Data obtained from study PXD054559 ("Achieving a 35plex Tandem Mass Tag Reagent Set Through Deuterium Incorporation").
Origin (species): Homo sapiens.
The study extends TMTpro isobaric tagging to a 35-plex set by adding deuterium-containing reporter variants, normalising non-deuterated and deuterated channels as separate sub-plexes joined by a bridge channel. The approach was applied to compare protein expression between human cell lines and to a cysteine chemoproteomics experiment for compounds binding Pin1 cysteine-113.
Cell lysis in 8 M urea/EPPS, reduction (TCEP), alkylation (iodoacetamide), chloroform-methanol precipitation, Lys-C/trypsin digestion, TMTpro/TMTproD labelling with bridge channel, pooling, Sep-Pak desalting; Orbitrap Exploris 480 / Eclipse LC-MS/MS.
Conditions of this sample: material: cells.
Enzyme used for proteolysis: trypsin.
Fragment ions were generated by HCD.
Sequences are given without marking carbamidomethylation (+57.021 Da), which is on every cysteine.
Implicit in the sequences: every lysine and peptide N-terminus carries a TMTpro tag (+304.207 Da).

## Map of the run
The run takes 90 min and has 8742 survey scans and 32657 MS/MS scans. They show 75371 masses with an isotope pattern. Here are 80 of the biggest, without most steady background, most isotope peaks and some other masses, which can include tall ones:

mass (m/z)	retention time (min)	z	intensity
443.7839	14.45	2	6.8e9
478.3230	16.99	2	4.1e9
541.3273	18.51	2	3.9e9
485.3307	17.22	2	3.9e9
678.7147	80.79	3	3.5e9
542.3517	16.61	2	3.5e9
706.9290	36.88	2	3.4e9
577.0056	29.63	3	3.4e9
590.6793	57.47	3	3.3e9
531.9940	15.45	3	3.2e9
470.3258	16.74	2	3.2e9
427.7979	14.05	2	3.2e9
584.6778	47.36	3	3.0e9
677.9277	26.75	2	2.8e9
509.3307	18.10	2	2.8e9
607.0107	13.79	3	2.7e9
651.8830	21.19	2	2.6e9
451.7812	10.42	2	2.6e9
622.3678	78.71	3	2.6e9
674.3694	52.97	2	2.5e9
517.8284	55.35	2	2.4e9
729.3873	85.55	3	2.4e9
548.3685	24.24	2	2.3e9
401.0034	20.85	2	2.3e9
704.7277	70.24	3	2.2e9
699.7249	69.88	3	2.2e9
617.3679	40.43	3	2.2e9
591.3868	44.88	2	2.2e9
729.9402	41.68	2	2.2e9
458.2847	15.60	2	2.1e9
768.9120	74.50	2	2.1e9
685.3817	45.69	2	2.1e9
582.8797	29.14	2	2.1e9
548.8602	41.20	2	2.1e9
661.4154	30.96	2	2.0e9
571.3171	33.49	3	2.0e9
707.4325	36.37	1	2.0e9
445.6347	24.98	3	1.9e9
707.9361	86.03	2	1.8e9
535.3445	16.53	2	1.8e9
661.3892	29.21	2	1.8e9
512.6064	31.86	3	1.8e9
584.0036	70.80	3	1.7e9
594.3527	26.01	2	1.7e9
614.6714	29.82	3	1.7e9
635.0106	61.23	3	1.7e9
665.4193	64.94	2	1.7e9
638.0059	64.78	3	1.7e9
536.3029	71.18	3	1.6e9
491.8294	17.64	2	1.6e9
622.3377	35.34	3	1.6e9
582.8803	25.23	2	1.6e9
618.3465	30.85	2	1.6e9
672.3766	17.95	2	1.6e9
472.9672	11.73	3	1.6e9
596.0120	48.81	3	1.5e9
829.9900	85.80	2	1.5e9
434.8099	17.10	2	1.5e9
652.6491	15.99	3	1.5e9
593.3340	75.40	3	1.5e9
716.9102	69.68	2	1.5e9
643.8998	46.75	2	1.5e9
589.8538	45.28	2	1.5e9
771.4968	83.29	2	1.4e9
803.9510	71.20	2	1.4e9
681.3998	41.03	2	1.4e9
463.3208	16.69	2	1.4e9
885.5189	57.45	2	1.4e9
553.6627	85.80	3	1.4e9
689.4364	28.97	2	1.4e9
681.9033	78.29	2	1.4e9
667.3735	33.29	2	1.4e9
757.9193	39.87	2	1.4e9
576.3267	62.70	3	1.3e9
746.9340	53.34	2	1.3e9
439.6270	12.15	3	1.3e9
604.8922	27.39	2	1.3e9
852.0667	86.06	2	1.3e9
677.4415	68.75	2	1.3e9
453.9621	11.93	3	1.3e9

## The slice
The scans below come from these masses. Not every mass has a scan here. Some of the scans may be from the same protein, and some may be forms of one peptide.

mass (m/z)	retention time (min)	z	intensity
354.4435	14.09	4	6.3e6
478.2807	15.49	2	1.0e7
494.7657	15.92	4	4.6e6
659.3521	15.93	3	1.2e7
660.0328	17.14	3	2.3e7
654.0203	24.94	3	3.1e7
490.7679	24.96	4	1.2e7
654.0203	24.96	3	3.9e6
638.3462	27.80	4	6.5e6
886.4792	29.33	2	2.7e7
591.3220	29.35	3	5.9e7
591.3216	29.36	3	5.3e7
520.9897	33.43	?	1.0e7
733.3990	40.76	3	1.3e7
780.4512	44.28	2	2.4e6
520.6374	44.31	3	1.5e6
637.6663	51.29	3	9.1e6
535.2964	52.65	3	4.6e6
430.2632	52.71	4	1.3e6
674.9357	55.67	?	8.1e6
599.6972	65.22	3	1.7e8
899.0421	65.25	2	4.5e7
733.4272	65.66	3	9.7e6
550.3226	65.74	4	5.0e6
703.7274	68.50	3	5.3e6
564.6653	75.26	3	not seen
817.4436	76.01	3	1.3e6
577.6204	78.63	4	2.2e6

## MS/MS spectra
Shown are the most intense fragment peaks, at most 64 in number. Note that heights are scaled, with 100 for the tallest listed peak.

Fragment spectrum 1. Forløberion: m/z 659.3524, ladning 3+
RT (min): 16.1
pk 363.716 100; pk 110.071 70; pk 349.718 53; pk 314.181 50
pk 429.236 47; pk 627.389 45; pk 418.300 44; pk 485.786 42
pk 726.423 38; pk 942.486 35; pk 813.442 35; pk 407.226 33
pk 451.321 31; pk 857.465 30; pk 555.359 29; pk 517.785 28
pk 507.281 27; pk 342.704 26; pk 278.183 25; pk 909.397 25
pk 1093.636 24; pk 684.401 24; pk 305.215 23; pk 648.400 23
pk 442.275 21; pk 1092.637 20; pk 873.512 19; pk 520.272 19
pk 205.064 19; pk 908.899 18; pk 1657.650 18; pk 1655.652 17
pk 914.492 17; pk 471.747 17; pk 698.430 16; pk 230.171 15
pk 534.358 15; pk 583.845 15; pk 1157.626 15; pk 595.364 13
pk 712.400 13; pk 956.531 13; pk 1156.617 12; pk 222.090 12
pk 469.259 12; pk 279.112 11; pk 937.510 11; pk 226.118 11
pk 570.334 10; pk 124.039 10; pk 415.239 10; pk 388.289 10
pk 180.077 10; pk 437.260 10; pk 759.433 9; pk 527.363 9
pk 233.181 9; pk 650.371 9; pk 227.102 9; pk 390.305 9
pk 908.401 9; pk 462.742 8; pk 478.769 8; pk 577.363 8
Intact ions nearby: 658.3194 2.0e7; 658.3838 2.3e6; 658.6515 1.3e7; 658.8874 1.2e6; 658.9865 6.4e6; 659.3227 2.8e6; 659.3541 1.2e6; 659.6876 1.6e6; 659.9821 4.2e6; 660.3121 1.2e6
Assigned peaks: 451.321 y1, 712.400 y3, 937.510 y5, 469.259 y5^2, 517.785 y6^2, 418.300 b1, 555.359 b2, 278.183 b2^2, 684.401 b3, 342.704 b3^2, 813.442 b4, 407.226 b4^2, 942.486 b5, 471.747 b5^2, 520.272 b6^2, 534.358 y2-CH4SO, 648.400 y3-CH4SO, 873.512 y5-CH4SO, 437.260 y5-CH4SO^2, 485.786 y6-CH4SO^2, 462.742 b5-H2O^2, 390.305 a1, 527.363 a2, 914.492 a5, 110.071 immonium H, 305.215 cleaved tag
Peptide: LHEEEPPQNM[+15.9949]K
Conf.: 99%

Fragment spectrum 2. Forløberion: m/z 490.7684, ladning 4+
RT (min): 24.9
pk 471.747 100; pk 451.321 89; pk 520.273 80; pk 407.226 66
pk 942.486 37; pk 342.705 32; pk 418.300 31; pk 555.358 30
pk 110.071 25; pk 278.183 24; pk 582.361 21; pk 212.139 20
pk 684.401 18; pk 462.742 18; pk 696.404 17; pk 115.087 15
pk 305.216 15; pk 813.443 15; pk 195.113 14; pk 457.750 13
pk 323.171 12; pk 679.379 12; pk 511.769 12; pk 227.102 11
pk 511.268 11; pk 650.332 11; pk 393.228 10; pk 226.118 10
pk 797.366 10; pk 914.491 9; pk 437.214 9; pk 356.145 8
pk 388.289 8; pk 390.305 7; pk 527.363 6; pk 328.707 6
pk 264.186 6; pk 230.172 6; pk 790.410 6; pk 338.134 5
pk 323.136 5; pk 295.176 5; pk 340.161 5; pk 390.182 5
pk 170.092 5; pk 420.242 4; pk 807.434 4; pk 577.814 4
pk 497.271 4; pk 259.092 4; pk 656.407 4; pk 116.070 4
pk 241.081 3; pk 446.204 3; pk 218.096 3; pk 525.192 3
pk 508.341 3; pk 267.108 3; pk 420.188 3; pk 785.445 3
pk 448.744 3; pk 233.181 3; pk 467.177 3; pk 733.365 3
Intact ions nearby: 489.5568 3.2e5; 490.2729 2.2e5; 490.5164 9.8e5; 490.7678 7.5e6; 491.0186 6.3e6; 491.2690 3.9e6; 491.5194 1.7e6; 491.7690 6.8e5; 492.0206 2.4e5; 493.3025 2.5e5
Compared with scan 1, this peptide measures about 15.99 Da lighter. Recurring here: that scan's b3, b3^2, b4, b4^2, b5, b5^2, b6^2 and y1. Moved by the same mass: scan 1's y3 to 696.404.
Assigned peaks: 451.321 y1, 582.361 y2, 696.404 y3, 418.300 b1, 555.358 b2, 278.183 b2^2, 684.401 b3, 342.705 b3^2, 813.443 b4, 407.226 b4^2, 942.486 b5, 471.747 b5^2, 520.273 b6^2, 679.379 y3-NH3, 807.434 y4-NH3, 462.742 b5-H2O^2, 511.268 b6-H2O^2, 390.305 a1, 527.363 a2, 656.407 a3, 785.445 a4, 914.491 a5, 195.113 internal PP, 226.118 internal PQ, 227.102 internal EP, 241.081 internal EE-H2O, 259.092 internal EE, 267.108 internal HE, 323.171 internal PPQ, 338.134 internal EEP-H2O, 340.161 internal PQN, 356.145 internal EEP, 437.214 internal PPQN, 525.192 internal HEEE, 110.071 immonium H, 305.216 cleaved tag, 511.769 b6-H2O^2 M+1
Peptide: LHEEEPPQNMK
Conf.: 99%

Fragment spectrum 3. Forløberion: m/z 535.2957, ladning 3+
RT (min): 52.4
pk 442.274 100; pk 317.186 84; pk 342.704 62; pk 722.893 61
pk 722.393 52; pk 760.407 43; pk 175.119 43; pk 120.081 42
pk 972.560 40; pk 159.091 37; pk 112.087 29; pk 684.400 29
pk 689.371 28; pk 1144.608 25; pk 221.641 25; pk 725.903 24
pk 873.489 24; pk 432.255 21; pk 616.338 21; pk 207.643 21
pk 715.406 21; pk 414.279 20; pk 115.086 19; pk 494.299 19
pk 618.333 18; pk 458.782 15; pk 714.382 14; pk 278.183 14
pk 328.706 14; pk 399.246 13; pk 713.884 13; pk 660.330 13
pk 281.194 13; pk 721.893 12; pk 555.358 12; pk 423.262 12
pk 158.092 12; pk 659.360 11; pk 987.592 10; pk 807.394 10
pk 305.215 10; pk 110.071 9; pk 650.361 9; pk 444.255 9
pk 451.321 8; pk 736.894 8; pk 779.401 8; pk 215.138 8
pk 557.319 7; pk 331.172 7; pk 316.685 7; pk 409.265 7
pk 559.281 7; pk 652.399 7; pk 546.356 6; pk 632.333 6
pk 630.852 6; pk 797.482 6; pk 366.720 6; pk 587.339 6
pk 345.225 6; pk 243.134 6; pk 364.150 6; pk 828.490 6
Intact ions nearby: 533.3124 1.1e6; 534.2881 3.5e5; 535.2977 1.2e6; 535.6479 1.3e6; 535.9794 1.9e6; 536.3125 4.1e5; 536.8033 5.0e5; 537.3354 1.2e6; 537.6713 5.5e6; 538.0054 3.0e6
Assigned peaks: 175.119 y1, 331.172 y3, 444.255 y4, 559.281 y5, 660.330 y6, 807.394 y7, 442.274 b1, 221.641 b1^2, 555.358 b2, 278.183 b2^2, 684.400 b3, 342.704 b3^2, 797.482 b4, 399.246 b4^2, 158.092 y1-NH3, 1144.608 y10-H2O, 414.279 a1, 364.150 internal FTD, 110.071 immonium H, 112.087 immonium R-NH3, 120.081 immonium F, 305.215 cleaved tag
Peptide: HIEIFTDLSS[-18.0106]R
Conf.: 45%
Alternatives: HIEIFTDLS[-18.0106]SR, probability 45%
Same sequence; the site is what is uncertain.

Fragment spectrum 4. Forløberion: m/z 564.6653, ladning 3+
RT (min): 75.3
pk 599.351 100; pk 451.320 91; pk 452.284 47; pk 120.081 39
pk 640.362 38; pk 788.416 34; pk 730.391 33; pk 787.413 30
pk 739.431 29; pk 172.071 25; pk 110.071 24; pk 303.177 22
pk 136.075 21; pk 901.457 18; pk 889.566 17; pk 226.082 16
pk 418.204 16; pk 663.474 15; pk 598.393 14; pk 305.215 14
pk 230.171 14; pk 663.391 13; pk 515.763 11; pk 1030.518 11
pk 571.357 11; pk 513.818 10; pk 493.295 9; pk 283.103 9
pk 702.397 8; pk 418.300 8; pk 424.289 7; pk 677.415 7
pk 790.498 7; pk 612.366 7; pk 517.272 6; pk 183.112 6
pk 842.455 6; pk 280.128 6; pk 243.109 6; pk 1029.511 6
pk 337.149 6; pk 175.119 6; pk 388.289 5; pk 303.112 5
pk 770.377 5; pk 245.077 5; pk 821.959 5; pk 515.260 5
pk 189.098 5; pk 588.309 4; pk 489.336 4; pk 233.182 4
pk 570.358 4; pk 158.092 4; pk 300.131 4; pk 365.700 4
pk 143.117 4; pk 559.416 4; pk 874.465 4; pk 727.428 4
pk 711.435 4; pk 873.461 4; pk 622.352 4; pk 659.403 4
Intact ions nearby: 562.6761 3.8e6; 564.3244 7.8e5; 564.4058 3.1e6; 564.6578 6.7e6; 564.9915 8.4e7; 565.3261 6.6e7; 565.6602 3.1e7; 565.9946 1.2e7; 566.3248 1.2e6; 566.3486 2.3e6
Assigned peaks: 451.320 y1, 663.474 y3, 452.284 b1, 599.351 b2, 730.391 b3, 787.413 b4, 901.457 b5, 1029.511 b6, 424.289 a1, 571.357 a2, 702.397 a3, 873.461 a5, 172.071 internal GN, 243.109 internal NQ, 300.131 internal GNQ, 303.112 internal MGN, 120.081 immonium F, 305.215 cleaved tag, 874.465 a5 M+1
Peptide: FFMGNQVLK
Conf.: 99%
Likely co-fragmented peptide: STFVLDEFK (3+, m/z 565.33): 493.295 b2, 598.393 y2, 640.362 b3, 727.428 y3, 739.431 b4, 842.455 y4

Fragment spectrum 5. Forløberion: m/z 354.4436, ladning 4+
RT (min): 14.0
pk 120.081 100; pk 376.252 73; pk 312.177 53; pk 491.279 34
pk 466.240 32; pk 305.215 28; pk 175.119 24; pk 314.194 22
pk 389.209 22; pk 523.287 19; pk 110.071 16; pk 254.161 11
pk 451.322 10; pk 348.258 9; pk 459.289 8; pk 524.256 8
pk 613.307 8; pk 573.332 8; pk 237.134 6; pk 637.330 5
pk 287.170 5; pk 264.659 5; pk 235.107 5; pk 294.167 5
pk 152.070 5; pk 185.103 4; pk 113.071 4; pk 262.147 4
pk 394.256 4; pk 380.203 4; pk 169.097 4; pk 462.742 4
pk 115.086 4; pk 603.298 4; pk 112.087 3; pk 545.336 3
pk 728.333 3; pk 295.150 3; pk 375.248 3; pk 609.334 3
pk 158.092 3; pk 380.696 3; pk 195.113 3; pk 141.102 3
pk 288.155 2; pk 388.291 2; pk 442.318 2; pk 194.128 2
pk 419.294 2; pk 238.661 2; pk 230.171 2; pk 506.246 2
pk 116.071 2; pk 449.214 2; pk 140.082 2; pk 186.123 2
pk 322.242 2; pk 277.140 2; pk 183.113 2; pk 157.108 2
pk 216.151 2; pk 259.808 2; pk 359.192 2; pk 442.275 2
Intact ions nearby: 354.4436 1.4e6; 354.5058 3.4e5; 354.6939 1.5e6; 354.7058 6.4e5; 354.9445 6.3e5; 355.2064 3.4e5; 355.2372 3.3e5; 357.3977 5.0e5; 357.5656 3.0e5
Assigned peaks: 175.119 y1, 312.177 y2, 524.256 y4, 389.209 y6^2, 259.808 y6^3, 462.742 y7^2, 376.252 b1, 491.279 b2, 157.108 y1-H2O, 158.092 y1-NH3, 294.167 y2-H2O, 295.150 y2-NH3, 506.246 y4-H2O, 380.203 y6-H2O^2, 380.696 y6-NH3^2, 348.258 a1, 254.161 internal PR, 466.240 internal PRPD, 603.298 internal PRPDH, 110.071 immonium H, 112.087 immonium R-NH3, 120.081 immonium F, 305.215 cleaved tag
Peptide: ADFPRPDHR
Conf.: 99%

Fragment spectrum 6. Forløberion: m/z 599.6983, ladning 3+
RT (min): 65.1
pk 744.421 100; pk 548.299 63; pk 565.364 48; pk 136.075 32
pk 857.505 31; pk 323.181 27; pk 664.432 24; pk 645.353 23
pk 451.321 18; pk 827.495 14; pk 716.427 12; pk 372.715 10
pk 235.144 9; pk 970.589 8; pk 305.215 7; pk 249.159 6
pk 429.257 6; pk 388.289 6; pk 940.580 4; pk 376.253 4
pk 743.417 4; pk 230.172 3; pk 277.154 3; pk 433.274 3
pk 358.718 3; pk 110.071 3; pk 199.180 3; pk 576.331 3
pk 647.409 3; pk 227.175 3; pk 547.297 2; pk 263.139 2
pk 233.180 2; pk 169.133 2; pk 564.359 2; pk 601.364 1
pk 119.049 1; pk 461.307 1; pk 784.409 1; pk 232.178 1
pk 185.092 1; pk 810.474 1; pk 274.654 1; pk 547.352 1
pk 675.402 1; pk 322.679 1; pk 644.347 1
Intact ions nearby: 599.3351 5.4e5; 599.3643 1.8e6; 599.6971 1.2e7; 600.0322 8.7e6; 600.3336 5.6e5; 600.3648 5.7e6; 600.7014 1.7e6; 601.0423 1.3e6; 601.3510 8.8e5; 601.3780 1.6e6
Assigned peaks: 451.321 y1, 565.364 y2, 664.432 y3, 827.495 y4, 940.580 y5, 376.253 b1, 433.274 b2, 548.299 b3, 645.353 b4, 744.421 b5, 857.505 b6, 970.589 b7, 547.352 y2-H2O, 647.409 y3-NH3, 810.474 y4-NH3, 716.427 a5, 199.180 internal IL-CO, 227.175 internal IL, 235.144 internal YV-CO, 249.159 internal LY-CO, 263.139 internal YV, 277.154 internal LY, 136.075 immonium Y, 305.215 cleaved tag
Peptide: AGDPVILYVNK
Conf.: 99%

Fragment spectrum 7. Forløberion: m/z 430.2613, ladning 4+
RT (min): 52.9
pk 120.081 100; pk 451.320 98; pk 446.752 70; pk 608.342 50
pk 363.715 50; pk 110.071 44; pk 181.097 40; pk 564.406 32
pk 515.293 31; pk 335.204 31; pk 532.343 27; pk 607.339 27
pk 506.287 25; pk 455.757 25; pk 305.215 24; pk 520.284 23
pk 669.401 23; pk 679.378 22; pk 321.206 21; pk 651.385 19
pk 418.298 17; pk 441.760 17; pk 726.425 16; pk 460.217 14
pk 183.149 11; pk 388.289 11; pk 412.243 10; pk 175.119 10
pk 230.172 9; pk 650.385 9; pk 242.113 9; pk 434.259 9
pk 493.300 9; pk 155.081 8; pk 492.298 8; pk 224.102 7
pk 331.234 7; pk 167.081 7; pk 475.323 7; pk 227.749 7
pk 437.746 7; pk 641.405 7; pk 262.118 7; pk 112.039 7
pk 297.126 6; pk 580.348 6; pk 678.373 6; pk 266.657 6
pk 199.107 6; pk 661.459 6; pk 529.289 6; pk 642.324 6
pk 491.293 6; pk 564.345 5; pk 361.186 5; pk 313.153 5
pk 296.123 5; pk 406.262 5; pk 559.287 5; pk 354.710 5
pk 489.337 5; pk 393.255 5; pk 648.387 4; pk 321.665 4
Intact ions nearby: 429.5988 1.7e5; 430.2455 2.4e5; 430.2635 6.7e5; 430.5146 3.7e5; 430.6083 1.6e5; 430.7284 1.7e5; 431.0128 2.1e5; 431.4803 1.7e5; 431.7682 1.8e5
Assigned peaks: 451.320 y1, 564.406 y2, 661.459 y3, 331.234 y3^2, 418.298 b1, 475.323 b2, 532.343 b3, 669.401 b4, 335.204 b4^2, 726.425 b5, 363.715 b5^2, 412.243 b6^2, 455.757 b7^2, 529.289 b8^2, 651.385 b4-H2O, 354.710 b5-H2O^2, 446.752 b7-H2O^2, 520.284 b8-H2O^2, 641.405 a4, 155.081 internal GP, 224.102 internal GPS-H2O, 242.113 internal GPS, 110.071 immonium H, 120.081 immonium F, 305.215 cleaved tag
Peptide: LGGHGPSFPLK
Conf.: 99%

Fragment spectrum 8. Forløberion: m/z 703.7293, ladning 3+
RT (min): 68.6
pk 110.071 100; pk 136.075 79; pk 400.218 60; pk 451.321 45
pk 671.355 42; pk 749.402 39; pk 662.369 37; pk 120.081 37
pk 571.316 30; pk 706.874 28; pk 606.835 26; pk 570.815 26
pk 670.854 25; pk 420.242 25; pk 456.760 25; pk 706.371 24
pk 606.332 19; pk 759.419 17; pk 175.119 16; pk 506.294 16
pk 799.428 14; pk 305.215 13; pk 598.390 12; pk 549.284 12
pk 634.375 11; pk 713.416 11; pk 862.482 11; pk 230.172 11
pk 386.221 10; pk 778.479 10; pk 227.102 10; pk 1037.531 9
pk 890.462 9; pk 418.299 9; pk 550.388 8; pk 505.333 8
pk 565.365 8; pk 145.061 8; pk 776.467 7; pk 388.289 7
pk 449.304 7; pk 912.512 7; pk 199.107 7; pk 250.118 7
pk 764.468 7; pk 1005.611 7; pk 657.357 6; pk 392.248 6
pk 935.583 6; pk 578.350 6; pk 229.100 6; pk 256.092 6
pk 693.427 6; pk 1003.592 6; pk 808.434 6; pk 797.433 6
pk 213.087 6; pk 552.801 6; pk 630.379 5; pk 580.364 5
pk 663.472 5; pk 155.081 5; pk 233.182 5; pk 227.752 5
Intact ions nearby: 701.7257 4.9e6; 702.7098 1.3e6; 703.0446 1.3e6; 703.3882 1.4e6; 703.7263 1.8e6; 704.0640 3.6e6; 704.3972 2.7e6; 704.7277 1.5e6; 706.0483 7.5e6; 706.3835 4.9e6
Assigned peaks: 451.321 y1, 550.388 y2, 663.472 y3, 935.583 y6, 420.242 b1, 630.379 b3, 759.419 b4, 890.462 b5, 1037.531 b6, 392.248 a1, 110.071 immonium H, 120.081 immonium F, 305.215 cleaved tag
Peptide: DPIEMFHSGQLVK
Conf.: 99%

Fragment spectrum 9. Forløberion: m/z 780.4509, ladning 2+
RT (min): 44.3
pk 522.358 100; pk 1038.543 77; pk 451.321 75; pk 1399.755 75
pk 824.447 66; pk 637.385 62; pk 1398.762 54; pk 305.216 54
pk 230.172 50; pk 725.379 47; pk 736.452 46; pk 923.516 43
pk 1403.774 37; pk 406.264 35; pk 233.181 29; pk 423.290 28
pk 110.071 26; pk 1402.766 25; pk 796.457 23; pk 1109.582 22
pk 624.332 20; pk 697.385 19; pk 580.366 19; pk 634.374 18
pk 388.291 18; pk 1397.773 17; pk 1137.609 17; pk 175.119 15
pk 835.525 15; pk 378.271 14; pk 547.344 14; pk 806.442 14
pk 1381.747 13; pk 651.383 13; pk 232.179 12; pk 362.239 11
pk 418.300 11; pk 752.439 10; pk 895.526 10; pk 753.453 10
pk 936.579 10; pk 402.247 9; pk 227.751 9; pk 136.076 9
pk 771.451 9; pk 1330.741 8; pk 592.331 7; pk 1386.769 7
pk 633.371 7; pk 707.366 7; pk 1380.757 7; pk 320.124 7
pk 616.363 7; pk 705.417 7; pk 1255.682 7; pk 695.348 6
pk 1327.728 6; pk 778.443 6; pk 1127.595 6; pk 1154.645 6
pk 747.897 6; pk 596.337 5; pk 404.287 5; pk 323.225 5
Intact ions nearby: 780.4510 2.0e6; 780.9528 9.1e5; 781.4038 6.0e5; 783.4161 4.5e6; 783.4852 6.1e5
Assigned peaks: 451.321 y1, 522.358 y2, 637.385 y3, 736.452 y4, 835.525 y5, 936.579 y6, 1154.645 y7, 406.264 b1, 624.332 b2, 725.379 b3, 824.447 b4, 923.516 b5, 1038.543 b6, 1109.582 b7, 1137.609 y7-NH3, 707.366 b3-H2O, 806.442 b4-H2O, 378.271 a1, 596.337 a2, 697.385 a3, 796.457 a4, 895.526 a5, 771.451 prec-H2O^2, 320.124 internal W[+31.9898]T, 305.216 cleaved tag
Peptide: TW[+31.9898]TVVDAK
Conf.: 90%

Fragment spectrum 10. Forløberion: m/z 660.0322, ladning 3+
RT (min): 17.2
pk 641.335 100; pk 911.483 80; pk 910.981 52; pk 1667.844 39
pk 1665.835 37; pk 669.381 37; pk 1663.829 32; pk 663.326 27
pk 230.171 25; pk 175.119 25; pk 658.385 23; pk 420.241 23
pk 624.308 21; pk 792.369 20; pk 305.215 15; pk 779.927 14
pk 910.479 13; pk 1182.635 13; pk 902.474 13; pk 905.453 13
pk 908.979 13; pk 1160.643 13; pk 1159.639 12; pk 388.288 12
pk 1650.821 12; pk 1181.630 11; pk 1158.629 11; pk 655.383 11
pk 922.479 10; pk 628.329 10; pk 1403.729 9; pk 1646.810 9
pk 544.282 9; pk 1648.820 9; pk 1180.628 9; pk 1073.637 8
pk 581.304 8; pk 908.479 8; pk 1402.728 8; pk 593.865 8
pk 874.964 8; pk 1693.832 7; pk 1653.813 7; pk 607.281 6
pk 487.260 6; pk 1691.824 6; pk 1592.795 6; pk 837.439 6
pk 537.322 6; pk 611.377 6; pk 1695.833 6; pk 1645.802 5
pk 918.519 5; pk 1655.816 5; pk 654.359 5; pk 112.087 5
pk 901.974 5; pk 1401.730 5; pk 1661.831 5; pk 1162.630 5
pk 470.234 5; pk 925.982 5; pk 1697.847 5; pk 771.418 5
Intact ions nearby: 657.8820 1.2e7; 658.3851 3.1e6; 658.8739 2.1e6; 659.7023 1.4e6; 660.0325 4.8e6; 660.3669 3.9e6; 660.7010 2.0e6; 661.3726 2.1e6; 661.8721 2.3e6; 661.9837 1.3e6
Assigned peaks: 175.119 y1, 487.260 y4, 544.282 y5, 641.335 y6, 1073.637 y7, 537.322 y7^2, 593.865 y8^2, 658.385 y9^2, 779.927 y11^2, 420.241 b1, 663.326 b3, 792.369 b4, 905.453 b5, 669.381 b6^2, 470.234 y4-NH3, 624.308 y6-NH3, 771.418 y11-NH3^2, 654.359 prec-NH3^3, 112.087 immonium R-NH3, 305.215 cleaved tag
Peptide: DQDELKPGPTNR
Conf.: 99%

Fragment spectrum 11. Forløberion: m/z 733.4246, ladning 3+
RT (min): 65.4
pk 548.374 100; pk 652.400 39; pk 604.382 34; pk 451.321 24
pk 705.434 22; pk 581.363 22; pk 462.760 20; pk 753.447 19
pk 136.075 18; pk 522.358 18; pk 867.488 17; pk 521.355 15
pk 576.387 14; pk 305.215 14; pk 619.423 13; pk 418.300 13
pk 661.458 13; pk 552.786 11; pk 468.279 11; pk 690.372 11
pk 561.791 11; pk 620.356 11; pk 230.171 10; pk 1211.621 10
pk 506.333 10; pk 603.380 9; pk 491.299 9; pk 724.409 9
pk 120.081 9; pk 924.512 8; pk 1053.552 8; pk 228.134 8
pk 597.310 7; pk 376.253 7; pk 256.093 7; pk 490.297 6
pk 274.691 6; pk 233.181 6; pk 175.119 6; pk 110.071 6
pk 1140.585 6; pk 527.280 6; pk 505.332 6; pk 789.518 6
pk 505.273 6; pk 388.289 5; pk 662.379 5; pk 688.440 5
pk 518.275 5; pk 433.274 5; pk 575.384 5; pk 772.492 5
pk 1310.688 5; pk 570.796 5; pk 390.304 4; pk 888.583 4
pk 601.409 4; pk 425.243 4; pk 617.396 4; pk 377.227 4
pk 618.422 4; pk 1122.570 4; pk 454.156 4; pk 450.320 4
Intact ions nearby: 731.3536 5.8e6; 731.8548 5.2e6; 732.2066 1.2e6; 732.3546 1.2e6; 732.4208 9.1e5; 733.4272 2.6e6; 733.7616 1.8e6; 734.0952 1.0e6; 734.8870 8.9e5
Assigned peaks: 451.321 y1, 548.374 y2, 274.691 y2^2, 661.458 y3, 789.518 y4, 888.583 y5, 468.279 b1, 581.363 b2, 652.400 b3, 753.447 b4, 867.488 b5, 924.512 b6, 1053.552 b7, 1140.585 b8, 1211.621 b9, 1310.688 b10, 772.492 y4-NH3, 1122.570 b8-H2O, 228.134 internal VQ, 136.075 immonium Y, 305.215 cleaved tag
Peptide: YIATNGESAVVQLPK
Conf.: 99%

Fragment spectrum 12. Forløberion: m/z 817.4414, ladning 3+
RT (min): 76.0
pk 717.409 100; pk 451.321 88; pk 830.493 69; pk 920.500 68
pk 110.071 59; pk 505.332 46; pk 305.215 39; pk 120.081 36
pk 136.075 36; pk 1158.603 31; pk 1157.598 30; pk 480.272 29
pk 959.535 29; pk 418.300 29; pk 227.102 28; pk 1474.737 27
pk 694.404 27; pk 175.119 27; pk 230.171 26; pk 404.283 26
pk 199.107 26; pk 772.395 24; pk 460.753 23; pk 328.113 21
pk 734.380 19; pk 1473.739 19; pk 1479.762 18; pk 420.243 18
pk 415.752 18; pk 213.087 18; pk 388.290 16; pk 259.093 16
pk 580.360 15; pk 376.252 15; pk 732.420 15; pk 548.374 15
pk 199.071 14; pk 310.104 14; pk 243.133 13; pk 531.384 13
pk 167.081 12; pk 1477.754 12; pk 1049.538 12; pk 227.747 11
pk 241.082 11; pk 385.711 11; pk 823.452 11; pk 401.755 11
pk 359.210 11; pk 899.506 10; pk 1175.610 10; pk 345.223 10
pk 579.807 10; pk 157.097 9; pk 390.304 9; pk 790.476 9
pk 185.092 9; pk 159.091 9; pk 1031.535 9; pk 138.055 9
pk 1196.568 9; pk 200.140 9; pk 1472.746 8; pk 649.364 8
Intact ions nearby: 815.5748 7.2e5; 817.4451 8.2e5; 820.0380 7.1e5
Assigned peaks: 451.321 y1, 580.360 y2, 694.404 y3, 823.452 y4, 920.500 y5, 460.753 y5^2, 1049.538 y6, 404.283 b1, 505.332 b2, 717.409 b4, 830.493 b5, 959.535 b6, 1175.610 b8, 1031.535 y6-H2O, 1157.598 b8-H2O, 185.092 internal PD-CO, 199.107 internal TP, 213.087 internal PD, 227.102 internal EP, 241.082 internal EE-H2O, 243.133 internal IE, 259.093 internal EE, 305.215 cleaved tag, 1158.603 b8-H2O M+1
Peptide: VTPDIEESLLEPENEK
Conf.: 99%

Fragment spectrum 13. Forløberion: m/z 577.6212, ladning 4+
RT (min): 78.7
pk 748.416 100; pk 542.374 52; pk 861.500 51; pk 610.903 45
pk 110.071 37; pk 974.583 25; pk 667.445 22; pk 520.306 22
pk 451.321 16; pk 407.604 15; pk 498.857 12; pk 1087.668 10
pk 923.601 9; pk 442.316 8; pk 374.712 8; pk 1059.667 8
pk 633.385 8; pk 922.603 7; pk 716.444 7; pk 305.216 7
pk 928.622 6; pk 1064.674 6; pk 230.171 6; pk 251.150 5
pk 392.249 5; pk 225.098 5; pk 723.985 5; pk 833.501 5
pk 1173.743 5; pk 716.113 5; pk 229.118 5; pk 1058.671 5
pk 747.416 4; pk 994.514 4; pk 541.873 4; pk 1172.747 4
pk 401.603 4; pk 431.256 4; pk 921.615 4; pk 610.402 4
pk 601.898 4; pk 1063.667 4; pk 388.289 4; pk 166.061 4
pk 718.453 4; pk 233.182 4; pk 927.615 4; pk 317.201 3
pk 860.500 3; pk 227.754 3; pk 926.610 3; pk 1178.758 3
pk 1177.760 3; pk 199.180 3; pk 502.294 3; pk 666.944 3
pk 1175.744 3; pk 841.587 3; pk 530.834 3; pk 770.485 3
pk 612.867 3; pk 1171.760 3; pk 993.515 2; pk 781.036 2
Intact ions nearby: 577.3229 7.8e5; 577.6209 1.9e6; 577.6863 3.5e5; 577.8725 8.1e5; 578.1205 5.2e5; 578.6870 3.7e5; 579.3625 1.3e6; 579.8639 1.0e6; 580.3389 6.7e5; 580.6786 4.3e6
Assigned peaks: 451.321 y1, 442.316 y2^2, 498.857 y3^2, 542.374 y4^2, 610.903 y5^2, 407.604 y5^3, 667.445 y6^2, 723.985 y7^2, 392.249 b1, 520.306 b2, 633.385 b3, 748.416 b4, 861.500 b5, 974.583 b6, 1087.668 b7, 612.867 b8^2, 601.898 y5-H2O^2, 502.294 b2-H2O, 833.501 a5, 1059.667 a7, 225.098 internal HS, 229.118 internal LD, 251.150 internal IH, 770.485 internal HSLK, 110.071 immonium H, 305.216 cleaved tag
Peptide: SQLDIIIHSLKK
Conf.: 99%

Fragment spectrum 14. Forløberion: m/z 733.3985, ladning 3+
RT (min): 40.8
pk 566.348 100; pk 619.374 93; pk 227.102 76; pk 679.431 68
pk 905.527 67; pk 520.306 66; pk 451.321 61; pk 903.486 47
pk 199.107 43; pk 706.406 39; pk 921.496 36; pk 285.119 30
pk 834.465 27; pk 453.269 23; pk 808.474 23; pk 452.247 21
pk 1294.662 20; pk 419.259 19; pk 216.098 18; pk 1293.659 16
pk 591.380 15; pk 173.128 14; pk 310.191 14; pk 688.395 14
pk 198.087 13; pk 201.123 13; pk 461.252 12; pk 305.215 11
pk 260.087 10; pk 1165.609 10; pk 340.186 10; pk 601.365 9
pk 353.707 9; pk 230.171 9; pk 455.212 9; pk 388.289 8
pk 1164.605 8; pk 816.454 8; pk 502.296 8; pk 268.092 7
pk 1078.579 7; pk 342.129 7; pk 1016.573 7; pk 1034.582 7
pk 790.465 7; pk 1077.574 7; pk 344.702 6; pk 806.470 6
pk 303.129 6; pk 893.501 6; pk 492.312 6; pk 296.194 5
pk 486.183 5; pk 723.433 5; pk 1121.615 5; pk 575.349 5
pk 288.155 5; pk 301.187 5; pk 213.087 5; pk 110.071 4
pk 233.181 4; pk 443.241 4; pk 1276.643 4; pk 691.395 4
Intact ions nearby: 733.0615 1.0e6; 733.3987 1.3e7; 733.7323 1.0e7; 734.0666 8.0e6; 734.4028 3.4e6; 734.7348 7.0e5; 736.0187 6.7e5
Assigned peaks: 451.321 y1, 566.348 y2, 679.431 y3, 808.474 y4, 905.527 y5, 453.269 y5^2, 1077.574 y7, 1164.605 y8, 419.259 b1, 520.306 b2, 619.374 b3, 706.406 b4, 834.465 b5, 921.496 b6, 1034.582 b7, 1121.615 b8, 1293.659 b10, 790.465 y4-H2O, 502.296 b2-H2O, 601.365 b3-H2O, 688.395 b4-H2O, 816.454 b5-H2O, 903.486 b6-H2O, 1016.573 b7-H2O, 1276.643 b10-NH3, 492.312 a2, 591.380 a3, 806.470 a5, 893.501 a6, 173.128 internal TV-CO, 198.087 internal SQ-H2O, 199.107 internal PE-CO, 201.123 internal TV, 213.087 internal DP, 216.098 internal SQ, 227.102 internal PE, 260.087 internal SGD, 285.119 internal SQS-H2O, 288.155 internal TVS, 303.129 internal SQS, 340.186 internal PEI, 342.129 internal DPE, 455.212 internal DPEI, 305.215 cleaved tag, 1078.579 y7 M+1, 1165.609 y8 M+1, 1294.662 b10 M+1
Peptide: NTVSQSISGDPEIDK
Conf.: 99%

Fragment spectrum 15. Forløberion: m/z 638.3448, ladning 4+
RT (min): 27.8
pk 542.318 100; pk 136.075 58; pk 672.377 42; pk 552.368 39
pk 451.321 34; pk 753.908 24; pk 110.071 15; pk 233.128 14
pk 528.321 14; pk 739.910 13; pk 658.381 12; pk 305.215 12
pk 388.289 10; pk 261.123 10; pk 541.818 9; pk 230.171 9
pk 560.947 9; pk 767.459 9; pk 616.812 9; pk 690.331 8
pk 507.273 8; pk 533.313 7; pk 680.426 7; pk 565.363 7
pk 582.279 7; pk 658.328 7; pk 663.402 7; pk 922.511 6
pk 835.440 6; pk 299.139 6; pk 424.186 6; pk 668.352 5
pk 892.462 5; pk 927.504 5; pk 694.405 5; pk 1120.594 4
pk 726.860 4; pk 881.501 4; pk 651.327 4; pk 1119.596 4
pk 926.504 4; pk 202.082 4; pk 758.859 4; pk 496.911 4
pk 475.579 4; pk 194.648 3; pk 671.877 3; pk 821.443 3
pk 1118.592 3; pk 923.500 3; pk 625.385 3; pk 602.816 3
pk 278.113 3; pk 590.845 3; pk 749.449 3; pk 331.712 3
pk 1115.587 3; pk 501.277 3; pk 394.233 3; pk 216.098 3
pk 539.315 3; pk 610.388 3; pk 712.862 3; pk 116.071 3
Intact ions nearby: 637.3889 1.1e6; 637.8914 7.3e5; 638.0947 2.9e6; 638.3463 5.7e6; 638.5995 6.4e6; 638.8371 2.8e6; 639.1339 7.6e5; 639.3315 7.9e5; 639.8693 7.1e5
Assigned peaks: 451.321 y1, 552.368 y2, 680.426 y3, 767.459 y4, 881.501 y5, 507.273 b2, 651.327 b4, 542.318 b5^2, 590.845 b6^2, 672.377 b7^2, 753.908 b8^2, 835.440 b9^2, 892.462 b10^2, 663.402 y3-NH3, 331.712 y3-H2O^2, 749.449 y4-H2O, 533.313 b5-H2O^2, 202.082 internal NS, 216.098 internal SQ, 233.128 internal PY-CO, 261.123 internal PY, 278.113 internal YN, 424.186 internal PYY, 136.075 immonium Y, 305.215 cleaved tag
Peptide: SDSGKPYYYNSQTK
Conf.: 99%

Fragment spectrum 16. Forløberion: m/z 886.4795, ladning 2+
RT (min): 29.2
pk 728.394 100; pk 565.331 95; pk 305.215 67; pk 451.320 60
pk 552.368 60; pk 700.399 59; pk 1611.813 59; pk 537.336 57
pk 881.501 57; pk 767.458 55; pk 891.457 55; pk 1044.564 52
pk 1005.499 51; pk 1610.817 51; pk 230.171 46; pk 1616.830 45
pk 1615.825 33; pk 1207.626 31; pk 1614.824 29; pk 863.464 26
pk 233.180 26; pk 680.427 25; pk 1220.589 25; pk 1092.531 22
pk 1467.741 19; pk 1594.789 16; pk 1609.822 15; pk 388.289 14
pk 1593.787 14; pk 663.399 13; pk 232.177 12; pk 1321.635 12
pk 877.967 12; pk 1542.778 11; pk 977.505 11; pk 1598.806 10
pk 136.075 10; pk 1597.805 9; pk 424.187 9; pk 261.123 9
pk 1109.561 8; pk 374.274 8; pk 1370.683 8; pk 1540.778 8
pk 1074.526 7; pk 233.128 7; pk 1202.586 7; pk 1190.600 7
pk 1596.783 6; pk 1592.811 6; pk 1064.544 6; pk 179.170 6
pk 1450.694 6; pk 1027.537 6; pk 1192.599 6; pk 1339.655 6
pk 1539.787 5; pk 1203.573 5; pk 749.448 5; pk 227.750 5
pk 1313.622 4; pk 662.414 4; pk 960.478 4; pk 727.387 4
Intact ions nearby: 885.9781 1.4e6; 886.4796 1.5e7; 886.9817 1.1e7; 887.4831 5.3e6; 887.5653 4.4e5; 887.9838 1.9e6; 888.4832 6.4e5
Against scan 15, this peptide measures about 778.41 Da lighter. Shared peaks include scan 15's y1, y2, y3, y4 and y5.
Assigned peaks: 451.320 y1, 552.368 y2, 680.427 y3, 767.458 y4, 881.501 y5, 1044.564 y6, 1207.626 y7, 1370.683 y8, 565.331 b2, 728.394 b3, 891.457 b4, 1005.499 b5, 1092.531 b6, 1220.589 b7, 1321.635 b8, 662.414 y3-H2O, 663.399 y3-NH3, 749.448 y4-H2O, 1027.537 y6-NH3, 1190.600 y7-NH3, 1074.526 b6-H2O, 1202.586 b7-H2O, 1203.573 b7-NH3, 374.274 a1, 537.336 a2, 700.399 a3, 863.464 a4, 977.505 a5, 1192.599 a7, 877.967 prec-NH3^2, 136.075 immonium Y, 305.215 cleaved tag
Peptide: PYYYNSQTK
Conf.: 99%

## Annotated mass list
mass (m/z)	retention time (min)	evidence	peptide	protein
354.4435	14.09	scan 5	ADFPRPDHR	SAFB2
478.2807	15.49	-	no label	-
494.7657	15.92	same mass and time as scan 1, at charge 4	LHEEEPPQNM[+15.9949]K	EIF2A
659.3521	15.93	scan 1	LHEEEPPQNM[+15.9949]K	EIF2A
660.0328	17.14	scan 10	DQDELKPGPTNR	SAFB2
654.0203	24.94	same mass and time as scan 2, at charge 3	LHEEEPPQNMK	EIF2A
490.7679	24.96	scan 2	LHEEEPPQNMK	EIF2A
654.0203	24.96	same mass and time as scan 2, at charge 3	LHEEEPPQNMK	EIF2A
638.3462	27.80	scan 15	SDSGKPYYYNSQTK	PRPF40A
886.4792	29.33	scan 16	PYYYNSQTK	PRPF40A
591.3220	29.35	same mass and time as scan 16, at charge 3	PYYYNSQTK	PRPF40A
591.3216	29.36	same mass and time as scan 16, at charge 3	PYYYNSQTK	PRPF40A
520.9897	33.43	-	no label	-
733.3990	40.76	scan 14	NTVSQSISGDPEIDK	EIF2A
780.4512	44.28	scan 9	TW[+31.9898]TVVDAK	XRCC5
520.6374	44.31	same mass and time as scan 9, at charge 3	TW[+31.9898]TVVDAK	XRCC5
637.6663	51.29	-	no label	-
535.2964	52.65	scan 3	HIEIFTDLSS[-18.0106]R (site uncertain)	XRCC5
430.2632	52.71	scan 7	LGGHGPSFPLK	XRCC5
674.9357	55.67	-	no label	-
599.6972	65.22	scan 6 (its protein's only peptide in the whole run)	AGDPVILYVNK	TM9SF1 (rests on one peptide)
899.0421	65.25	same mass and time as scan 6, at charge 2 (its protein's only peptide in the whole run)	AGDPVILYVNK	TM9SF1 (rests on one peptide)
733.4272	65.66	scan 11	YIATNGESAVVQLPK	EIF2A
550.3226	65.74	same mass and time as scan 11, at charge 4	YIATNGESAVVQLPK	EIF2A
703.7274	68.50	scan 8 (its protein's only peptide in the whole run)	DPIEMFHSGQLVK	DUS4L (rests on one peptide)
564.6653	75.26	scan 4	FFMGNQVLK	XRCC5
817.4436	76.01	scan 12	VTPDIEESLLEPENEK	SAFB2
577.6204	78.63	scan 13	SQLDIIIHSLKK	XRCC5

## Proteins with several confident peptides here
- Scans 1, 2, 11 and 14: 3 peptides of Eukaryotic translation initiation factor 2A (EIF2A, Q9BY44). These scans cover residues 258-272, 461-471 and 521-535 of its 585 residues.
- Scans 3, 4, 7, 9 and 13: 5 peptides of X-ray repair cross-complementing protein 5 (XRCC5, P13010). These scans cover residues 131-141, 145-156, 185-195, 275-282 and 355-363 of its 732 residues.
- Scans 5, 10 and 12: 3 peptides of Scaffold attachment factor B2 (SAFB2, Q14151). These scans cover residues 200-215, 546-557 and 756-764 of its 953 residues.
- Scans 15 and 16: 2 peptides of Pre-mRNA-processing factor 40 homolog A (PRPF40A, O75400). These scans cover residues 192-205 of its 957 residues.